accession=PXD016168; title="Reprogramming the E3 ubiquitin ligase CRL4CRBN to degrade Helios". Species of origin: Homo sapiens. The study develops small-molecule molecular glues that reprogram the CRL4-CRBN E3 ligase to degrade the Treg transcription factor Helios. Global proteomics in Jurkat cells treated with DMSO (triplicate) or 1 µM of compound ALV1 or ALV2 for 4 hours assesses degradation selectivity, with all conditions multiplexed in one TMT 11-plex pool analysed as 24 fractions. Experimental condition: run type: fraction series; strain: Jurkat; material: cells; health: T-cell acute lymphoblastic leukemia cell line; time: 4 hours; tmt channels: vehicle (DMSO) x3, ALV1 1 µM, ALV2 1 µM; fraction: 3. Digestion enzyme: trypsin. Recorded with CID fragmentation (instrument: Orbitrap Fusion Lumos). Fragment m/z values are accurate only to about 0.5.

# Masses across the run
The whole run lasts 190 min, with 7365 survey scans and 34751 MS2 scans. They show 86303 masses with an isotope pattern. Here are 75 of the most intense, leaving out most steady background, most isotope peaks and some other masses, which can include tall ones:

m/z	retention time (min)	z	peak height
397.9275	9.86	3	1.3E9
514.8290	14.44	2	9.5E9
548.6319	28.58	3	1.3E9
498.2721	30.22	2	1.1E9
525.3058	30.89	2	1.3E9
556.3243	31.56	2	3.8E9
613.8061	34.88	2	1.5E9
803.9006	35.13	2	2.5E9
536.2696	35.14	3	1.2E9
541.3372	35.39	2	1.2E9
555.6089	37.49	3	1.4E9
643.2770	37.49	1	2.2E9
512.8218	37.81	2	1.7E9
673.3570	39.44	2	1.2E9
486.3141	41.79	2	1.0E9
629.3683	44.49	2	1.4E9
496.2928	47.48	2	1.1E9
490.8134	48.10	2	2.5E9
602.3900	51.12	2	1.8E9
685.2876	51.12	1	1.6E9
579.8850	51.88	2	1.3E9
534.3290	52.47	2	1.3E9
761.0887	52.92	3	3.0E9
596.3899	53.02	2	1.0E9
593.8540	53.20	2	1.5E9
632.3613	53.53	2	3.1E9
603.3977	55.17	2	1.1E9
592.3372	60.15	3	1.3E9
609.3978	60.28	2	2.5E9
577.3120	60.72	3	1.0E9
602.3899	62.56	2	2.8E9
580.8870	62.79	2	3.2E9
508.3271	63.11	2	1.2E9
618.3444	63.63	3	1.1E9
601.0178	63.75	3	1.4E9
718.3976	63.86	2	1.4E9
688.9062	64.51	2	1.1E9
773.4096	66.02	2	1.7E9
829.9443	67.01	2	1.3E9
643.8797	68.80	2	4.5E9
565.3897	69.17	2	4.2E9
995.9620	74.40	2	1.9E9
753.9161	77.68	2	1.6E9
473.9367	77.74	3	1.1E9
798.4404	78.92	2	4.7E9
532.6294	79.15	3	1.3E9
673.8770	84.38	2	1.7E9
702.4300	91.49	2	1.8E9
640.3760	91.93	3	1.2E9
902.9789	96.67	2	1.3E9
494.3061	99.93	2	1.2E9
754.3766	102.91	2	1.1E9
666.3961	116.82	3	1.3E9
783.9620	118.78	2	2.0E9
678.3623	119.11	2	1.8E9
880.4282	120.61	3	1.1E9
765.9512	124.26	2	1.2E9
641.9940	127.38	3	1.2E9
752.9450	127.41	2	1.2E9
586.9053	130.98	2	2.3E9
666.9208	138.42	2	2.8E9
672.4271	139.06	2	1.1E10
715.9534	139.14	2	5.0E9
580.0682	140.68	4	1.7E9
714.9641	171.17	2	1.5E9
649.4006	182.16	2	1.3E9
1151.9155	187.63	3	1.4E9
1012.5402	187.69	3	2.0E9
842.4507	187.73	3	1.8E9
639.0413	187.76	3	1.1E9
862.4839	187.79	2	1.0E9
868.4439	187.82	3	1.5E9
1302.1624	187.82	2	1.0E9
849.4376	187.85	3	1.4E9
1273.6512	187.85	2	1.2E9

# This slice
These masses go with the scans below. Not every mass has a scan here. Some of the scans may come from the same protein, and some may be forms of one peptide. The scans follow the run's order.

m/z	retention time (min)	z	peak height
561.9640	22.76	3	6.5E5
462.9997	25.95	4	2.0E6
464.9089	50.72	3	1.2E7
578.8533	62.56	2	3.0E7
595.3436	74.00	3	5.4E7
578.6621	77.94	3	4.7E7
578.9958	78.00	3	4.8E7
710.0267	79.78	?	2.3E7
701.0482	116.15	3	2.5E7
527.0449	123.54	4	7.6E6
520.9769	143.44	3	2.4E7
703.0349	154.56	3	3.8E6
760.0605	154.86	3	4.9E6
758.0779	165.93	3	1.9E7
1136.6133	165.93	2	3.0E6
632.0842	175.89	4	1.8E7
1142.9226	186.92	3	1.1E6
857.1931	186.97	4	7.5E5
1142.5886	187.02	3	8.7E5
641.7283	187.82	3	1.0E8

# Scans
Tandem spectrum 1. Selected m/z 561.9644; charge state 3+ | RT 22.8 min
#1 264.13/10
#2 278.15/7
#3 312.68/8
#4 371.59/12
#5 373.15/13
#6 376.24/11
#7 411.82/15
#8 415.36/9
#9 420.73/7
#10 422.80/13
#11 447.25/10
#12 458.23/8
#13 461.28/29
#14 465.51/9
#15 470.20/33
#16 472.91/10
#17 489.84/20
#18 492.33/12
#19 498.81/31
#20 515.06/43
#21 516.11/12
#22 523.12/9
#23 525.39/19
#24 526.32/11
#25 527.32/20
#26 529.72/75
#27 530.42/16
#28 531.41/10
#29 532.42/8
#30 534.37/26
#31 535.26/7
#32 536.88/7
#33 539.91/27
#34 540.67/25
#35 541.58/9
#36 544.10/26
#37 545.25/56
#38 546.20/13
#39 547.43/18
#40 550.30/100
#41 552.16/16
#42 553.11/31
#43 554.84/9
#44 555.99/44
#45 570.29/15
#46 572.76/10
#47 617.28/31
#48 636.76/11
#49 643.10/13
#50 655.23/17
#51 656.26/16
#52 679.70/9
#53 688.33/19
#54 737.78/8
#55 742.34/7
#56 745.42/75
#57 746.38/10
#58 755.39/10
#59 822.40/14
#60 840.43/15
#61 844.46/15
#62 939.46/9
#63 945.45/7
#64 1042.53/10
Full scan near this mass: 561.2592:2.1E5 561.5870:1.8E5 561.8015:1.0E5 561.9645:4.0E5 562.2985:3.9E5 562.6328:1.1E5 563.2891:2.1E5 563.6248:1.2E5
Peptide: [+229.1629]-NNSPPTVGAFGHTR (99%)
Explained peaks:
* 470.20 = y(4)
* 617.28 = y(5)
* 688.33 = y(6)
* 745.42 = y(7)
* 373.15 = y(7)++
* 844.46 = y(8)
* 422.80 = y(8)++
* 945.45 = y(9)
* 1042.53 = y(10)
* 570.29 = y(11)++
* 458.23 = b(2)
* 545.25 = b(3)
* 840.43 = b(6)
* 420.73 = b(6)++
* 939.46 = b(7)
* 498.81 = b(8)++
* 534.37 = b(9)++
* 636.76 = b(11)++
* 755.39 = b(13)++
* 822.40 = b(6)-H2O
* 461.28 = b(7)-H2O++
* 489.84 = b(8)-H2O++
* 525.39 = b(9)-H2O++
* 555.99 = parent-H2O+++
* 546.20 = b(3) isotope
* 746.38 = y(7) isotope

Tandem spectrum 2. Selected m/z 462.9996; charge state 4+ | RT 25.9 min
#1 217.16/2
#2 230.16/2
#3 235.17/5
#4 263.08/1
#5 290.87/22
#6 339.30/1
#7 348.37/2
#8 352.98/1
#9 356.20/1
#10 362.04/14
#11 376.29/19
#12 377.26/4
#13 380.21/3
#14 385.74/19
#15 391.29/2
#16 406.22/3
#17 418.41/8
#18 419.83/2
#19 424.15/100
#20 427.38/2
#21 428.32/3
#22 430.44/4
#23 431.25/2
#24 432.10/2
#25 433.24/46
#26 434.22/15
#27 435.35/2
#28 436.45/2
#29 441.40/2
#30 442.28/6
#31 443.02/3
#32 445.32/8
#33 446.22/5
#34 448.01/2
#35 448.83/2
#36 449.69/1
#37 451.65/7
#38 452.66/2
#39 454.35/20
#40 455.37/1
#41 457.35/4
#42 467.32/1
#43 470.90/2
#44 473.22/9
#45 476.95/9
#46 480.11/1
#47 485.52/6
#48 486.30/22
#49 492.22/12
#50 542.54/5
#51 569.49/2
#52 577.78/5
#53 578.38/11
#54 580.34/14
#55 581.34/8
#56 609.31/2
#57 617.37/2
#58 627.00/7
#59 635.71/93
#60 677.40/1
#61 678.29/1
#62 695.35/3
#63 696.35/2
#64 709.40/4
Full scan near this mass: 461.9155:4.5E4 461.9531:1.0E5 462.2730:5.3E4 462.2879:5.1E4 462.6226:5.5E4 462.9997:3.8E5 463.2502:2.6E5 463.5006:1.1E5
Peptide: [+229.1629]-RPFSHDNADFGK[+229.1629] (98%)
Explained peaks:
* 376.29 = y(1)
* 433.24 = y(2)
* 580.34 = y(3)
* 290.87 = y(3)++
* 695.35 = y(4)
* 362.04 = b(7)+++
* 577.78 = b(8)++
* 385.74 = b(8)+++
* 635.71 = b(9)++
* 424.15 = b(9)+++
* 473.22 = b(10)+++
* 492.22 = b(11)+++
* 377.26 = y(1) isotope
* 434.22 = y(2) isotope
* 696.35 = y(4) isotope

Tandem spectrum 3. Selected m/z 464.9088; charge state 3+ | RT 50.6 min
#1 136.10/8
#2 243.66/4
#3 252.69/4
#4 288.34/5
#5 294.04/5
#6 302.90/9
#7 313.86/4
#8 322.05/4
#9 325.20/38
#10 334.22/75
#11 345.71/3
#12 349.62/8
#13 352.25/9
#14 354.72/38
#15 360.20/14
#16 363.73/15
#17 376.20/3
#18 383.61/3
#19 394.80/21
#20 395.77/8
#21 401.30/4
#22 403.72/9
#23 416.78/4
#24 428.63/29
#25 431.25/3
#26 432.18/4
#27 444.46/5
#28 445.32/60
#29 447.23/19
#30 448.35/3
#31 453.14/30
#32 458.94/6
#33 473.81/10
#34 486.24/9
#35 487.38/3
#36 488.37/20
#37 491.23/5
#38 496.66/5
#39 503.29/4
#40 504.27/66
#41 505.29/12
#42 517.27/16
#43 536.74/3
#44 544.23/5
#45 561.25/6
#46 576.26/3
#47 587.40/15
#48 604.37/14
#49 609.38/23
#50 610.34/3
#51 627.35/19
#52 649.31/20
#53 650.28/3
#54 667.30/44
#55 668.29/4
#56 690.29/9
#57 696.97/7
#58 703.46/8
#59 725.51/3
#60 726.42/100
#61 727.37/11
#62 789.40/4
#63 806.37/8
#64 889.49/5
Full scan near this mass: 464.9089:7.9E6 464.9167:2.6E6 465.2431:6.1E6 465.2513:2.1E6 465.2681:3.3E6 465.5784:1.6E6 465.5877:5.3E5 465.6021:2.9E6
Peptide: [+229.1629]-FYSVYGSGQR (99%)
Explained peaks:
* 360.20 = y(3)
* 447.23 = y(4)
* 504.27 = y(5)
* 252.69 = y(5)++
* 667.30 = y(6)
* 334.22 = y(6)++
* 383.61 = y(7)++
* 627.35 = b(3)
* 726.42 = b(4)
* 363.73 = b(4)++
* 889.49 = b(5)
* 445.32 = b(5)++
* 473.81 = b(6)++
* 517.27 = b(7)++
* 486.24 = y(5)-H2O
* 649.31 = y(6)-H2O
* 325.20 = y(6)-H2O++
* 609.38 = b(3)-H2O
* 136.10 = imm Y
* 448.35 = y(4) isotope
* 487.38 = y(5)-H2O isotope
* 505.29 = y(5) isotope
* 610.34 = b(3)-H2O isotope
* 668.29 = y(6) isotope
* 727.37 = b(4) isotope

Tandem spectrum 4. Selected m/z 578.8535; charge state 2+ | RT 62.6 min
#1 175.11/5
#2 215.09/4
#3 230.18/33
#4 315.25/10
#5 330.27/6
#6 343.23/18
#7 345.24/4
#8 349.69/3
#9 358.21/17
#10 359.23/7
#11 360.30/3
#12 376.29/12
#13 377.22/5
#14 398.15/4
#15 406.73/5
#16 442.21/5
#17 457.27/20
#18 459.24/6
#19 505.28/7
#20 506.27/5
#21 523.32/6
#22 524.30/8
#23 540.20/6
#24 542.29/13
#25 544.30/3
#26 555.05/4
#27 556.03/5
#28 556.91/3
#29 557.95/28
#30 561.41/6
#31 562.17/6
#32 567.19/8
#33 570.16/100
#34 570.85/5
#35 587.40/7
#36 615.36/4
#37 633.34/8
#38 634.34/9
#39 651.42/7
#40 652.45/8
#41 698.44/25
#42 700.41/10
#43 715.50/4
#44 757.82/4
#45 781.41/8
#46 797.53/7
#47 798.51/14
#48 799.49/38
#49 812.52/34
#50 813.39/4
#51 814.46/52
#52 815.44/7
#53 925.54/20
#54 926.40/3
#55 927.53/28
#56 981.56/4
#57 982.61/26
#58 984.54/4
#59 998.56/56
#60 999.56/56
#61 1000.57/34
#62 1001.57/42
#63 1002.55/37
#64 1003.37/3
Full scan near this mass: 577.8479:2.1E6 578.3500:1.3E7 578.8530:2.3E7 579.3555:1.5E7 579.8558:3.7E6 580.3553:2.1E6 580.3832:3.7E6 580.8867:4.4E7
Peptide: [+229.1629]-LNLQNIGR (99%)
Explained peaks:
* 175.11 = y(1)
* 345.24 = y(3)
* 459.24 = y(4)
* 230.18 = y(4)++
* 587.40 = y(5)
* 700.41 = y(6)
* 814.46 = y(7)
* 343.23 = b(1)
* 457.27 = b(2)
* 698.44 = b(4)
* 812.52 = b(5)
* 925.54 = b(6)
* 982.61 = b(7)
* 215.09 = y(2)-NH3
* 442.21 = y(4)-NH3
* 797.53 = y(7)-NH3
* 315.25 = a(1)
* 542.29 = a(3)
* 570.16 = parent-H2O++
* 813.39 = b(5) isotope
* 815.44 = y(7) isotope
* 926.40 = b(6) isotope

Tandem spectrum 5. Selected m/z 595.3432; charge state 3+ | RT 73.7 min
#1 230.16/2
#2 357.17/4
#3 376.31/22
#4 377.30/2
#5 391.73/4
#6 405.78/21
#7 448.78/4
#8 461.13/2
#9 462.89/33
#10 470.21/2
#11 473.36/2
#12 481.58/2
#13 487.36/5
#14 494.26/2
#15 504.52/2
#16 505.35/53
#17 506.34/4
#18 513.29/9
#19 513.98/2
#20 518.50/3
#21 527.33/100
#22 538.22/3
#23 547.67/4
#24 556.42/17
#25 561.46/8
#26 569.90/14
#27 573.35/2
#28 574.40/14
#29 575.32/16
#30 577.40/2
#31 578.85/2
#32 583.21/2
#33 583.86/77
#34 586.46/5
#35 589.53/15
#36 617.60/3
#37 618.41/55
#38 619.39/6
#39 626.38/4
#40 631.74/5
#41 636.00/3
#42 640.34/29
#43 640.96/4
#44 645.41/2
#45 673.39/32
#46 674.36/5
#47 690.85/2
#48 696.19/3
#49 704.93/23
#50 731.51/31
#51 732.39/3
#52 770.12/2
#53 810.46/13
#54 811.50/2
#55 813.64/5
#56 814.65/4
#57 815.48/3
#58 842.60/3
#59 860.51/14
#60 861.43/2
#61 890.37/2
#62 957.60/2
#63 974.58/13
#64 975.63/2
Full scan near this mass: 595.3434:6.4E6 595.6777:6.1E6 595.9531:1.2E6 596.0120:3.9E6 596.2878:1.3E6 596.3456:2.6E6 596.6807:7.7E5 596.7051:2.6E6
Peptide: [+229.1629]-AC[+57.0215]LVHNELLEK[+229.1629] (99%)
Explained peaks:
* 376.31 = y(1)
* 505.35 = y(2)
* 618.41 = y(3)
* 731.51 = y(4)
* 860.51 = y(5)
* 974.58 = y(6)
* 556.42 = y(7)++
* 574.40 = b(3)
* 673.39 = b(4)
* 810.46 = b(5)
* 405.78 = b(5)++
* 462.89 = b(6)++
* 527.33 = b(7)++
* 583.86 = b(8)++
* 640.34 = b(9)++
* 704.93 = b(10)++
* 487.36 = y(2)-H2O
* 589.53 = parent-H2O+++
* 377.30 = y(1) isotope
* 506.34 = y(2) isotope
* 619.39 = y(3) isotope
* 674.36 = b(4) isotope
* 732.39 = y(4) isotope
* 811.50 = b(5) isotope
* 861.43 = y(5) isotope
* 975.63 = y(6) isotope

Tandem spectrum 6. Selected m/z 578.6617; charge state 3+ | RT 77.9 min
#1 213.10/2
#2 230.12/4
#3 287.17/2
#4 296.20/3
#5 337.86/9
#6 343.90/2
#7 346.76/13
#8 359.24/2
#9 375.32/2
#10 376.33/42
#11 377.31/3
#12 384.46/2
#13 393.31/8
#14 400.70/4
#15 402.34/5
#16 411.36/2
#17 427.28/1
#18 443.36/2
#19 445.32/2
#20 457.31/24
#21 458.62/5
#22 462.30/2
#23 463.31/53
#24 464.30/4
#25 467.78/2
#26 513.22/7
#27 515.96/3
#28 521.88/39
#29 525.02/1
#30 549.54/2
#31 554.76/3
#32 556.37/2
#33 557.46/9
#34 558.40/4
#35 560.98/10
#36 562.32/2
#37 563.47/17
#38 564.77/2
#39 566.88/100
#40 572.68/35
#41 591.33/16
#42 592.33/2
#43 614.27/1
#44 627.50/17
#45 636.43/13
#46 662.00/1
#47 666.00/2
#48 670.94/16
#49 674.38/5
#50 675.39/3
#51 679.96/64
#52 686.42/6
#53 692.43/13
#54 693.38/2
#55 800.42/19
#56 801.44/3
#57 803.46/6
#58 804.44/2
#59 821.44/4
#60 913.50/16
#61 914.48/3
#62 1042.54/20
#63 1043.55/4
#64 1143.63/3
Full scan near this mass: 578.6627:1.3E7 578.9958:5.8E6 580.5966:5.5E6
Peptide: [+229.1629]-DIVENLETQSK[+229.1629] (99%)
Explained peaks:
* 376.33 = y(1)
* 463.31 = y(2)
* 591.33 = y(3)
* 296.20 = y(3)++
* 692.43 = y(4)
* 346.76 = y(4)++
* 821.44 = y(5)
* 411.36 = y(5)++
* 467.78 = y(6)++
* 557.46 = b(3)
* 686.42 = b(4)
* 800.42 = b(5)
* 400.70 = b(5)++
* 913.50 = b(6)
* 457.31 = b(6)++
* 1042.54 = b(7)
* 521.88 = b(7)++
* 1143.63 = b(8)
* 636.43 = b(9)++
* 679.96 = b(10)++
* 445.32 = y(2)-H2O
* 674.38 = y(4)-H2O
* 803.46 = y(5)-H2O
* 402.34 = y(5)-H2O++
* 515.96 = y(7)-H2O++
* 563.47 = b(8)-H2O++
* 627.50 = b(9)-H2O++
* 670.94 = b(10)-H2O++
* 377.31 = y(1) isotope
* 464.30 = y(2) isotope
* 558.40 = b(3) isotope
* 592.33 = y(3) isotope
* 693.38 = y(4) isotope
* 801.44 = b(5) isotope
* 804.44 = y(5)-H2O isotope
* 914.48 = b(6) isotope
* 1043.55 = b(7) isotope

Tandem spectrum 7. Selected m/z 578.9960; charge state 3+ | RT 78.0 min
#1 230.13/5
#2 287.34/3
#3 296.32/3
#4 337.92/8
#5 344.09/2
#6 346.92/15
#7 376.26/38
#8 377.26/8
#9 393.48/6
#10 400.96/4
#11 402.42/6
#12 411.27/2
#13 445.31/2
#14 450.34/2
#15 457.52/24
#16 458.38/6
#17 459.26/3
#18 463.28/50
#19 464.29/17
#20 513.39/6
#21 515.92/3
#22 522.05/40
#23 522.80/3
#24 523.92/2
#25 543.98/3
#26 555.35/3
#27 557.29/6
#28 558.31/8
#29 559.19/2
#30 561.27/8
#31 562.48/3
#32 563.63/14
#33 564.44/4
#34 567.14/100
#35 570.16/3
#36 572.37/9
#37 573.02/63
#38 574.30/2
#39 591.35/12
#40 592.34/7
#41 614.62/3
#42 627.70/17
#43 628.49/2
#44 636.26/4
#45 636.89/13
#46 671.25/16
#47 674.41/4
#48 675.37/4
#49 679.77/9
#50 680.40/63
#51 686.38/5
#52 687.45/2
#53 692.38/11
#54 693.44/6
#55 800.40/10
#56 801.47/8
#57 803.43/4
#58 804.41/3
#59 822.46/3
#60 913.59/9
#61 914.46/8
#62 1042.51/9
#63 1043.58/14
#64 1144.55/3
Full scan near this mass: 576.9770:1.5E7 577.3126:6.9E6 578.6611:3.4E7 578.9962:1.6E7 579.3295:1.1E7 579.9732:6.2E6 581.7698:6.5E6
Peptide: [+229.1629]-DIVENLETQSK[+229.1629] picked at isotope +1 (98%)
Explained peaks:
* 376.26 = y(1)
* 463.28 = y(2)
* 591.35 = y(3)
* 692.38 = y(4)
* 346.92 = y(4)++
* 411.27 = y(5)++
* 557.29 = b(3)
* 686.38 = b(4)
* 800.40 = b(5)
* 913.59 = b(6)
* 457.52 = b(6)++
* 1042.51 = b(7)
* 522.05 = b(7)++
* 572.37 = b(8)++
* 679.77 = b(10)++
* 445.31 = y(2)-H2O
* 574.30 = y(3)-NH3
* 674.41 = y(4)-H2O
* 675.37 = y(4)-NH3
* 803.43 = y(5)-H2O
* 377.26 = y(1) isotope
* 464.29 = y(2) isotope
* 687.45 = b(4) isotope
* 693.44 = y(4) isotope

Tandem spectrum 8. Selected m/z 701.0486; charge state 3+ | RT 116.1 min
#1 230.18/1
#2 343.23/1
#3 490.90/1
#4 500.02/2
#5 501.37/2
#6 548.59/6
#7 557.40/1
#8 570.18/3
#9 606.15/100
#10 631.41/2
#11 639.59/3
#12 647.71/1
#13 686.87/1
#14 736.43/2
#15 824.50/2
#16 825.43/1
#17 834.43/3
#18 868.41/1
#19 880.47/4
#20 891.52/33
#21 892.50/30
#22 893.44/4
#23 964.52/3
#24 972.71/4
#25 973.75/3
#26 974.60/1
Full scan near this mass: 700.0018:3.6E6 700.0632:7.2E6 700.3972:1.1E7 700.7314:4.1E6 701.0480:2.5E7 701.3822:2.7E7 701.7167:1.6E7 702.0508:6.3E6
Peptide: [+229.1629]-ITGPPERDDPYPVLFR (99%)
Explained peaks:
* 631.41 = y(5)
* 891.52 = y(7)
* 639.59 = y(10)++
* 343.23 = b(1)
* 501.37 = b(3)
* 824.50 = b(6)
* 548.59 = b(8)++
* 606.15 = b(9)++
* 834.43 = b(13)++

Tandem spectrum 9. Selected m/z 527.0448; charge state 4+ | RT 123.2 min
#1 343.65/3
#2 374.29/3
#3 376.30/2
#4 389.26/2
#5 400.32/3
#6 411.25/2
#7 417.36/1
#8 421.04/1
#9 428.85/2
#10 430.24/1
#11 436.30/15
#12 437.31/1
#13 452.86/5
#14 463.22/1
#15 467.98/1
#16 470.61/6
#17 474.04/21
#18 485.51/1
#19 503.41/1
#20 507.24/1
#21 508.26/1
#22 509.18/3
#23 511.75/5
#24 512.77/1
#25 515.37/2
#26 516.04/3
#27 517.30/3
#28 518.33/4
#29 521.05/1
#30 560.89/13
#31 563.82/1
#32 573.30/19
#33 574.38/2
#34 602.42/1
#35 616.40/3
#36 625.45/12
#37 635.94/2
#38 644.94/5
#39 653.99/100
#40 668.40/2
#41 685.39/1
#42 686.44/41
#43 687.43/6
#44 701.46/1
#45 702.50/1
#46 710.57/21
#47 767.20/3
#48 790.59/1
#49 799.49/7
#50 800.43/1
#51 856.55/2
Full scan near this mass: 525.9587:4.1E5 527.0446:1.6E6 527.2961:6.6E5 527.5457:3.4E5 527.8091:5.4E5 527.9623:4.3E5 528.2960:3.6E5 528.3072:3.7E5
Peptide: [+229.1629]-LTELLGESEHQLHLTR (99%)
Explained peaks:
* 389.26 = y(3)
* 452.86 = y(7)++
* 517.30 = y(8)++
* 560.89 = y(9)++
* 625.45 = y(10)++
* 653.99 = y(11)++
* 436.30 = y(11)+++
* 710.57 = y(12)++
* 474.04 = y(12)+++
* 573.30 = b(3)
* 686.44 = b(4)
* 799.49 = b(5)
* 616.40 = y(10)-H2O++
* 668.40 = b(4)-H2O
* 574.38 = b(3) isotope
* 687.43 = b(4) isotope
* 800.43 = b(5) isotope

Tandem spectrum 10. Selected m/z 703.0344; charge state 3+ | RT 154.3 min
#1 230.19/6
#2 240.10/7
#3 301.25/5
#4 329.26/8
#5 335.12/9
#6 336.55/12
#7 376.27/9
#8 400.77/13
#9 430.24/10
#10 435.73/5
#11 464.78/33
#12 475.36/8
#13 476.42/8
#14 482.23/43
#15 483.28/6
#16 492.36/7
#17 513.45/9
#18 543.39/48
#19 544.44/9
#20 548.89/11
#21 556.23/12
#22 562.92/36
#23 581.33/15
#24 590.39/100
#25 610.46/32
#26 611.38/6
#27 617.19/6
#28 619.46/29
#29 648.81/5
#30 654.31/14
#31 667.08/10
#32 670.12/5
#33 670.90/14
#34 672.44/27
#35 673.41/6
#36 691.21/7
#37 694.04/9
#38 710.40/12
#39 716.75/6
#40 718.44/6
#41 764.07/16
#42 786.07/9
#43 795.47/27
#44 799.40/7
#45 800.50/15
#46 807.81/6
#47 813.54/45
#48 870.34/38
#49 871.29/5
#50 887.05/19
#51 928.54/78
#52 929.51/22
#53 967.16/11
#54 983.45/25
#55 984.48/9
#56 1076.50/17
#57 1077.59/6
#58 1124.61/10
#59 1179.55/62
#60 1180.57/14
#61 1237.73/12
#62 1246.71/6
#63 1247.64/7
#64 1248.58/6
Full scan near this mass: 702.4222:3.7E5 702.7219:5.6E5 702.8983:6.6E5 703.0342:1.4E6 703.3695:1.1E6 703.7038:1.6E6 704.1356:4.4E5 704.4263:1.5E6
Peptide: [+229.1629]-TVIEQQPVLC[+57.0215]EVFC[+57.0215]R (99%)
Explained peaks:
* 335.12 = y(2)
* 482.23 = y(3)
* 581.33 = y(4)
* 710.40 = y(5)
* 870.34 = y(6)
* 435.73 = y(6)++
* 983.45 = y(7)
* 492.36 = y(7)++
* 1179.55 = y(9)
* 590.39 = y(9)++
* 654.31 = y(10)++
* 718.44 = y(11)++
* 430.24 = b(2)
* 543.39 = b(3)
* 672.44 = b(4)
* 800.50 = b(5)
* 400.77 = b(5)++
* 928.54 = b(6)
* 464.78 = b(6)++
* 513.45 = b(7)++
* 1124.61 = b(8)
* 562.92 = b(8)++
* 1237.73 = b(9)
* 619.46 = b(9)++
* 764.07 = b(11)++
* 813.54 = b(12)++
* 887.05 = b(13)++
* 967.16 = b(14)++
* 610.46 = b(9)-H2O++
* 544.44 = b(3) isotope
* 673.41 = b(4) isotope
* 871.29 = y(6) isotope
* 929.51 = b(6) isotope
* 984.48 = y(7) isotope
* 1180.57 = y(9) isotope

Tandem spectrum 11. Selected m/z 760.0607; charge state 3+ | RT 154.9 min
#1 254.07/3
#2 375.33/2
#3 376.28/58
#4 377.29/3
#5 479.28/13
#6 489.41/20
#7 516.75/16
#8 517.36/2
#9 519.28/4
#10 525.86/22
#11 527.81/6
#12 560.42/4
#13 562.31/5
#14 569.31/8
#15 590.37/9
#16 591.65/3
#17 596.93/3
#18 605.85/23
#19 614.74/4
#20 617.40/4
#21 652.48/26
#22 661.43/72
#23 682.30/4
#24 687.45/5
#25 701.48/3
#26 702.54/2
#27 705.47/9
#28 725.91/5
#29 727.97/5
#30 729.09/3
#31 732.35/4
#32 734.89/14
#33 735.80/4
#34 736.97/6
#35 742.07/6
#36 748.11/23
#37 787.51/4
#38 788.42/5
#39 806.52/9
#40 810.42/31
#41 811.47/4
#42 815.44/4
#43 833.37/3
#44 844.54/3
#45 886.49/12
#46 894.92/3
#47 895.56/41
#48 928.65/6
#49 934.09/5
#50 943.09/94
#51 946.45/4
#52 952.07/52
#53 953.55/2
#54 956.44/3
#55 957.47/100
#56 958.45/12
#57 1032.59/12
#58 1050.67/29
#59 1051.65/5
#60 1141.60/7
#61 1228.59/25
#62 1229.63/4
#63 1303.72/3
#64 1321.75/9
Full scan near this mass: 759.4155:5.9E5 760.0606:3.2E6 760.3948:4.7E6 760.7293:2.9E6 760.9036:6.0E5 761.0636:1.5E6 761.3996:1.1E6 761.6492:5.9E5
Peptide: [+229.1629]-SSDYQFPSSPFTDTLK[+229.1629] (99%)
Explained peaks:
* 376.28 = y(1)
* 489.41 = y(2)
* 590.37 = y(3)
* 705.47 = y(4)
* 806.52 = y(5)
* 953.55 = y(6)
* 1050.67 = y(7)
* 525.86 = y(7)++
* 569.31 = y(8)++
* 1321.75 = y(10)
* 661.43 = y(10)++
* 734.89 = y(11)++
* 519.28 = b(3)
* 682.30 = b(4)
* 810.42 = b(5)
* 957.47 = b(6)
* 479.28 = b(6)++
* 1141.60 = b(8)
* 1228.59 = b(9)
* 614.74 = b(9)++
* 736.97 = b(11)++
* 787.51 = b(12)++
* 895.56 = b(14)++
* 952.07 = b(15)++
* 687.45 = y(4)-H2O
* 788.42 = y(5)-H2O
* 1032.59 = y(7)-H2O
* 1303.72 = y(10)-H2O
* 652.48 = y(10)-H2O++
* 725.91 = y(11)-H2O++
* 562.31 = b(8)-H2O++
* 605.85 = b(9)-H2O++
* 727.97 = b(11)-H2O++
* 886.49 = b(14)-H2O++
* 943.09 = b(15)-H2O++
* 377.29 = y(1) isotope
* 811.47 = b(5) isotope
* 958.45 = b(6) isotope
* 1051.65 = y(7) isotope
* 1229.63 = b(9) isotope

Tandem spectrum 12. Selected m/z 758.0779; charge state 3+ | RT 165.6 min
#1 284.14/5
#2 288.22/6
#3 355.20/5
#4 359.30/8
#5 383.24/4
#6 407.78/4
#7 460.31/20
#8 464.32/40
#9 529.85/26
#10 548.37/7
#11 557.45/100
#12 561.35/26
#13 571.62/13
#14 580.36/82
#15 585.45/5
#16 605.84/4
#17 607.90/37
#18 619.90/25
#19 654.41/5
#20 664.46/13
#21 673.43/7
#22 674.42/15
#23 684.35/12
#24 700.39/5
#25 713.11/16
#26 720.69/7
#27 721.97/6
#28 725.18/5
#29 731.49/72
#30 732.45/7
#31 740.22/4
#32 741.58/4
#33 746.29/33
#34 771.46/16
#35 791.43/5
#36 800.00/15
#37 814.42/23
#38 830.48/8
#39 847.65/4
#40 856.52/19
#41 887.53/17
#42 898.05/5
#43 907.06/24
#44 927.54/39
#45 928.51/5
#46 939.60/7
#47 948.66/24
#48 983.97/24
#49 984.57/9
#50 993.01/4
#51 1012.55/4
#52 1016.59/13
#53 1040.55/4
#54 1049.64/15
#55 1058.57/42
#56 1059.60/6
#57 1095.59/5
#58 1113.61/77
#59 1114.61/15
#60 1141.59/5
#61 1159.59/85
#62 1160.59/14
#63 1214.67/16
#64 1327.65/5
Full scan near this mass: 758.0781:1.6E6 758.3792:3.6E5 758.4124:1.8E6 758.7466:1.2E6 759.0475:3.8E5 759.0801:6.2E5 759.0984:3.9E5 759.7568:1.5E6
Peptide: [+229.1629]-QNIDNLMTPEGVGLTTALR (99%)
Explained peaks:
* 288.22 = y(2)
* 359.30 = y(3)
* 460.31 = y(4)
* 561.35 = y(5)
* 674.42 = y(6)
* 731.49 = y(7)
* 830.48 = y(8)
* 887.53 = y(9)
* 1016.59 = y(10)
* 1113.61 = y(11)
* 1214.67 = y(12)
* 607.90 = y(12)++
* 673.43 = y(13)++
* 585.45 = b(3)
* 700.39 = b(4)
* 814.42 = b(5)
* 927.54 = b(6)
* 464.32 = b(6)++
* 1058.57 = b(7)
* 529.85 = b(7)++
* 1159.59 = b(8)
* 580.36 = b(8)++
* 721.97 = b(11)++
* 771.46 = b(12)++
* 800.00 = b(13)++
* 856.52 = b(14)++
* 907.06 = b(15)++
* 993.01 = b(17)++
* 1049.64 = b(18)++
* 1095.59 = y(11)-H2O
* 548.37 = y(11)-H2O++
* 664.46 = y(13)-H2O++
* 1141.59 = b(8)-H2O
* 619.90 = b(9)-H2O++
* 684.35 = b(10)-H2O++
* 713.11 = b(11)-H2O++
* 847.65 = b(14)-H2O++
* 898.05 = b(15)-H2O++
* 948.66 = b(16)-H2O++
* 983.97 = b(17)-H2O++
* 557.45 = y(11)++ or a(3)
* 732.45 = y(7) isotope
* 928.51 = b(6) isotope
* 1059.60 = b(7) isotope
* 1114.61 = y(11) isotope
* 1160.59 = b(8) isotope

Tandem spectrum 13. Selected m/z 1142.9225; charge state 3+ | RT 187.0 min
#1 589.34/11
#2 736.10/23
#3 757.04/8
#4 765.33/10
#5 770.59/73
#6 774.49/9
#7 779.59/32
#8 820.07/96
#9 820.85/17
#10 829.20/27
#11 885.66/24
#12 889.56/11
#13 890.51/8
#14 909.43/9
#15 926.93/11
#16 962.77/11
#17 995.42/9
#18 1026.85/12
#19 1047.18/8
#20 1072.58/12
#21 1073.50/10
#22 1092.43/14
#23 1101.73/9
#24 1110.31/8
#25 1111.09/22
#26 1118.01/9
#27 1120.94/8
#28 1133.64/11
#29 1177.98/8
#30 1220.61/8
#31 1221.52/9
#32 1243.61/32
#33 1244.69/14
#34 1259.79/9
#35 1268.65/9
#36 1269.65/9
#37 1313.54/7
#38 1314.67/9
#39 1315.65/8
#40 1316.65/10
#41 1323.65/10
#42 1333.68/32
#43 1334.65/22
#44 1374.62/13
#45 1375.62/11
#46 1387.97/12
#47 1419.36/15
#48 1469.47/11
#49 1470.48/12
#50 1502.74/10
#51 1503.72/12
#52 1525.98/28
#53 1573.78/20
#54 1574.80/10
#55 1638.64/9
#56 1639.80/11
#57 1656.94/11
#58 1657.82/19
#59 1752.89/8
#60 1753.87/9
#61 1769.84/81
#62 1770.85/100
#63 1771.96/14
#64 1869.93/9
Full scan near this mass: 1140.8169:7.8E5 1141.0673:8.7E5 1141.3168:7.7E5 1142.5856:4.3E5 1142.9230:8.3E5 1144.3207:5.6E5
Peptide: [+229.1629]-FIVGQDEDSLHSVPVAQMGNYQEYLK[+229.1629] picked at isotope +1 (80%); else [+229.1629]-FIVGQDEDSLHSVPVAQ[+0.9840]MGNYQEYLK[+229.1629] (10%)
Explained peaks (top candidate):
* 909.43 = y(5)
* 1072.58 = y(6)
* 1243.61 = y(8)
* 1374.62 = y(9)
* 1502.74 = y(10)
* 1573.78 = y(11)
* 1769.84 = y(13)
* 885.66 = y(13)++
* 1047.18 = y(16)++
* 765.33 = y(18)+++
* 1419.36 = y(23)++
* 589.34 = b(3)
* 774.49 = b(5)
* 889.56 = b(6)
* 1133.64 = b(8)
* 1220.61 = b(9)
* 1333.68 = b(10)
* 779.59 = b(12)++
* 1656.94 = b(13)
* 829.20 = b(13)++
* 926.93 = b(15)++
* 962.77 = b(16)++
* 1026.85 = b(17)++
* 1092.43 = b(18)++
* 1120.94 = b(19)++
* 1177.98 = b(20)++
* 1387.97 = b(23)++
* 1469.47 = b(24)++
* 1525.98 = b(25)++
* 1752.89 = y(13)-NH3
* 1316.65 = b(10)-NH3
* 770.59 = b(12)-H2O++
* 1639.80 = b(13)-NH3
* 820.07 = b(13)-H2O++
* 736.10 = b(11)++ or y(17)+++
* 1073.50 = y(6) isotope
* 1244.69 = y(8) isotope
* 1334.65 = b(10) isotope
* 1375.62 = y(9) isotope
* 1574.80 = y(11) isotope
* 1770.85 = y(13) isotope

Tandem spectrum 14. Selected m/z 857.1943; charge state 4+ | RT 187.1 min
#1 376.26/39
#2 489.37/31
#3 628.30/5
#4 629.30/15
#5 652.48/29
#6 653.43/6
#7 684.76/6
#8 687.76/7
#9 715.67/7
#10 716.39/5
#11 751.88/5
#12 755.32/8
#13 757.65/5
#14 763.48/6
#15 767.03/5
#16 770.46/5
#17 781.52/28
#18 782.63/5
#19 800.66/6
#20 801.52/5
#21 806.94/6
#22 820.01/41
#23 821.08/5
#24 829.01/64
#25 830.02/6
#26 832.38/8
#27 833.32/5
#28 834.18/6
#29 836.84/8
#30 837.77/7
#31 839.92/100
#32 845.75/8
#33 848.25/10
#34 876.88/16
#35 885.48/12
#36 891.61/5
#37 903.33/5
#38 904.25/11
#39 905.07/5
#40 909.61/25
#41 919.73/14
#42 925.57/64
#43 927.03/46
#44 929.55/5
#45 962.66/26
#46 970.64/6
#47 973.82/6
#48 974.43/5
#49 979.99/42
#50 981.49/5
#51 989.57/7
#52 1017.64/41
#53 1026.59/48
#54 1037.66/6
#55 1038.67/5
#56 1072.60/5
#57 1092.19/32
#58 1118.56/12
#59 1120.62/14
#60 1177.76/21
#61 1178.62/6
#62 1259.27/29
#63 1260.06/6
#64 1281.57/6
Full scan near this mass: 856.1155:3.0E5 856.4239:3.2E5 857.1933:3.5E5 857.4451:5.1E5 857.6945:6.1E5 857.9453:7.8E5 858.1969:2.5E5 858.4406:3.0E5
Peptide: [+229.1629]-FIVGQDEDSLHSVPVAQMGNYQEYLK[+229.1629] (99%)
Explained peaks:
* 376.26 = y(1)
* 489.37 = y(2)
* 652.48 = y(3)
* 781.52 = y(4)
* 909.61 = y(5)
* 1072.60 = y(6)
* 751.88 = y(10)++
* 836.84 = y(12)++
* 885.48 = y(13)++
* 829.01 = b(13)++
* 927.03 = b(15)++
* 962.66 = b(16)++
* 1026.59 = b(17)++
* 1092.19 = b(18)++
* 1120.62 = b(19)++
* 1177.76 = b(20)++
* 1259.27 = b(21)++
* 763.48 = y(4)-H2O
* 891.61 = y(5)-H2O
* 820.01 = b(13)-H2O++
* 1017.64 = b(17)-H2O++ or y(25)+++
* 653.43 = y(3) isotope
* 782.63 = y(4) isotope

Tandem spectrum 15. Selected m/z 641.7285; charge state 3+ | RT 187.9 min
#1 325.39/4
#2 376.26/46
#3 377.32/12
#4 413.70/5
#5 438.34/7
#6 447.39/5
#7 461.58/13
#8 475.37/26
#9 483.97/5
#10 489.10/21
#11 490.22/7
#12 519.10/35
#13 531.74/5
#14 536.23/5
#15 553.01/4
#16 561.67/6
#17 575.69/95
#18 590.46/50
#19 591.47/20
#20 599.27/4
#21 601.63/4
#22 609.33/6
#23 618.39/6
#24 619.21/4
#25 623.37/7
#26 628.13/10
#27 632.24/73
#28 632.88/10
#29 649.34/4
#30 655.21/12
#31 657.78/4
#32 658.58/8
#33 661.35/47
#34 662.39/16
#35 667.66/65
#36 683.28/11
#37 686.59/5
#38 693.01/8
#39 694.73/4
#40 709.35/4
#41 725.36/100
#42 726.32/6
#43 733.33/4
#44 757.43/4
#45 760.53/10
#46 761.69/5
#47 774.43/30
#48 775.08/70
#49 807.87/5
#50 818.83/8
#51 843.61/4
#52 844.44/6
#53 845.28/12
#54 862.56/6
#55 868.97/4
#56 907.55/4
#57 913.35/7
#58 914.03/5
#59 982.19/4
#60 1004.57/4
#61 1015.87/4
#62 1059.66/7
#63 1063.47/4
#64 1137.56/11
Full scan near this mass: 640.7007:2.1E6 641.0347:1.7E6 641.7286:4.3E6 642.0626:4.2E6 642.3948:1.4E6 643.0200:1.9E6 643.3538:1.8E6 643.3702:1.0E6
Peptide: [+229.1629]-LNHLLTDILADVK[+229.1629] (99%)
Explained peaks:
* 376.26 = y(1)
* 475.37 = y(2)
* 590.46 = y(3)
* 661.35 = y(4)
* 774.43 = y(5)
* 461.58 = b(6)++
* 519.10 = b(7)++
* 575.69 = b(8)++
* 632.24 = b(9)++
* 667.66 = b(10)++
* 725.36 = b(11)++
* 757.43 = y(5)-NH3
* 658.58 = b(10)-H2O++
* 377.32 = y(1) isotope
* 591.47 = y(3) isotope
* 662.39 = y(4) isotope

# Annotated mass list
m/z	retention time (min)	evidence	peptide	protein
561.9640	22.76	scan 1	[+229.1629]-NNSPPTVGAFGHTR	ANKLE2
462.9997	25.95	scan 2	[+229.1629]-RPFSHDNADFGK[+229.1629]	SDCCAG8
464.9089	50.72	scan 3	[+229.1629]-FYSVYGSGQR	MRPS23
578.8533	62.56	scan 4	[+229.1629]-LNLQNIGR	ANKLE2
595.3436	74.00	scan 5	[+229.1629]-AC[+57.0215]LVHNELLEK[+229.1629]	TASOR
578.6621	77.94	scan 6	[+229.1629]-DIVENLETQSK[+229.1629]	HAUS3
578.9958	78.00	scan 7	[+229.1629]-DIVENLETQSK[+229.1629] picked at isotope +1	HAUS3
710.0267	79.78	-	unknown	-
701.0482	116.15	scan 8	[+229.1629]-ITGPPERDDPYPVLFR	VIRMA
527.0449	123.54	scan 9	[+229.1629]-LTELLGESEHQLHLTR	SDCCAG8
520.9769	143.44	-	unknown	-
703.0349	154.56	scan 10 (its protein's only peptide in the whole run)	[+229.1629]-TVIEQQPVLC[+57.0215]EVFC[+57.0215]R	GGT1 (or a close relative) (rests on one peptide)
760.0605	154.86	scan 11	[+229.1629]-SSDYQFPSSPFTDTLK[+229.1629]	TASOR
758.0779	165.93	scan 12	[+229.1629]-QNIDNLMTPEGVGLTTALR	VIRMA
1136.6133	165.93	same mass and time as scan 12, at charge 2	[+229.1629]-QNIDNLMTPEGVGLTTALR	VIRMA
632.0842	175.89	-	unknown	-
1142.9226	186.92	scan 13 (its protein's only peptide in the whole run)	[+229.1629]-FIVGQDEDSLHSVPVAQMGNYQEYLK[+229.1629] picked at isotope +1 (uncertain)	INTS6L (rests on one peptide)
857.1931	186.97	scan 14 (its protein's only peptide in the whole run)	[+229.1629]-FIVGQDEDSLHSVPVAQMGNYQEYLK[+229.1629]	INTS6L (rests on one peptide)
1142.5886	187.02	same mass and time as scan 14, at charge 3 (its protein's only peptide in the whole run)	[+229.1629]-FIVGQDEDSLHSVPVAQMGNYQEYLK[+229.1629]	INTS6L (rests on one peptide)
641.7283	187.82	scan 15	[+229.1629]-LNHLLTDILADVK[+229.1629]	HAUS3

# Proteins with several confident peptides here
- Scans 1 and 4: 2 peptides of Ankyrin repeat and LEM domain-containing protein 2 (ANKLE2, Q86XL3). These scans cover residues 660-673 and 739-746 of its 938 residues.
- Scans 2 and 9: 2 peptides of Serologically defined colon cancer antigen 8 (SDCCAG8, Q86SQ7). These scans cover residues 204-215 and 524-539 of its 713 residues.
- Scans 5 and 11: 2 peptides of Protein TASOR (TASOR, Q9UK61). These scans cover residues 148-158 and 971-986 of its 1670 residues.
- Scans 6, 7 and 15: 2 peptides of HAUS augmin-like complex subunit 3 (HAUS3, Q68CZ6). These scans cover residues 542-554 and 585-595 of its 603 residues.
- Scans 8 and 12: 2 peptides of Protein virilizer homolog (VIRMA, Q69YN4). These scans cover residues 659-674 and 917-935 of its 1812 residues.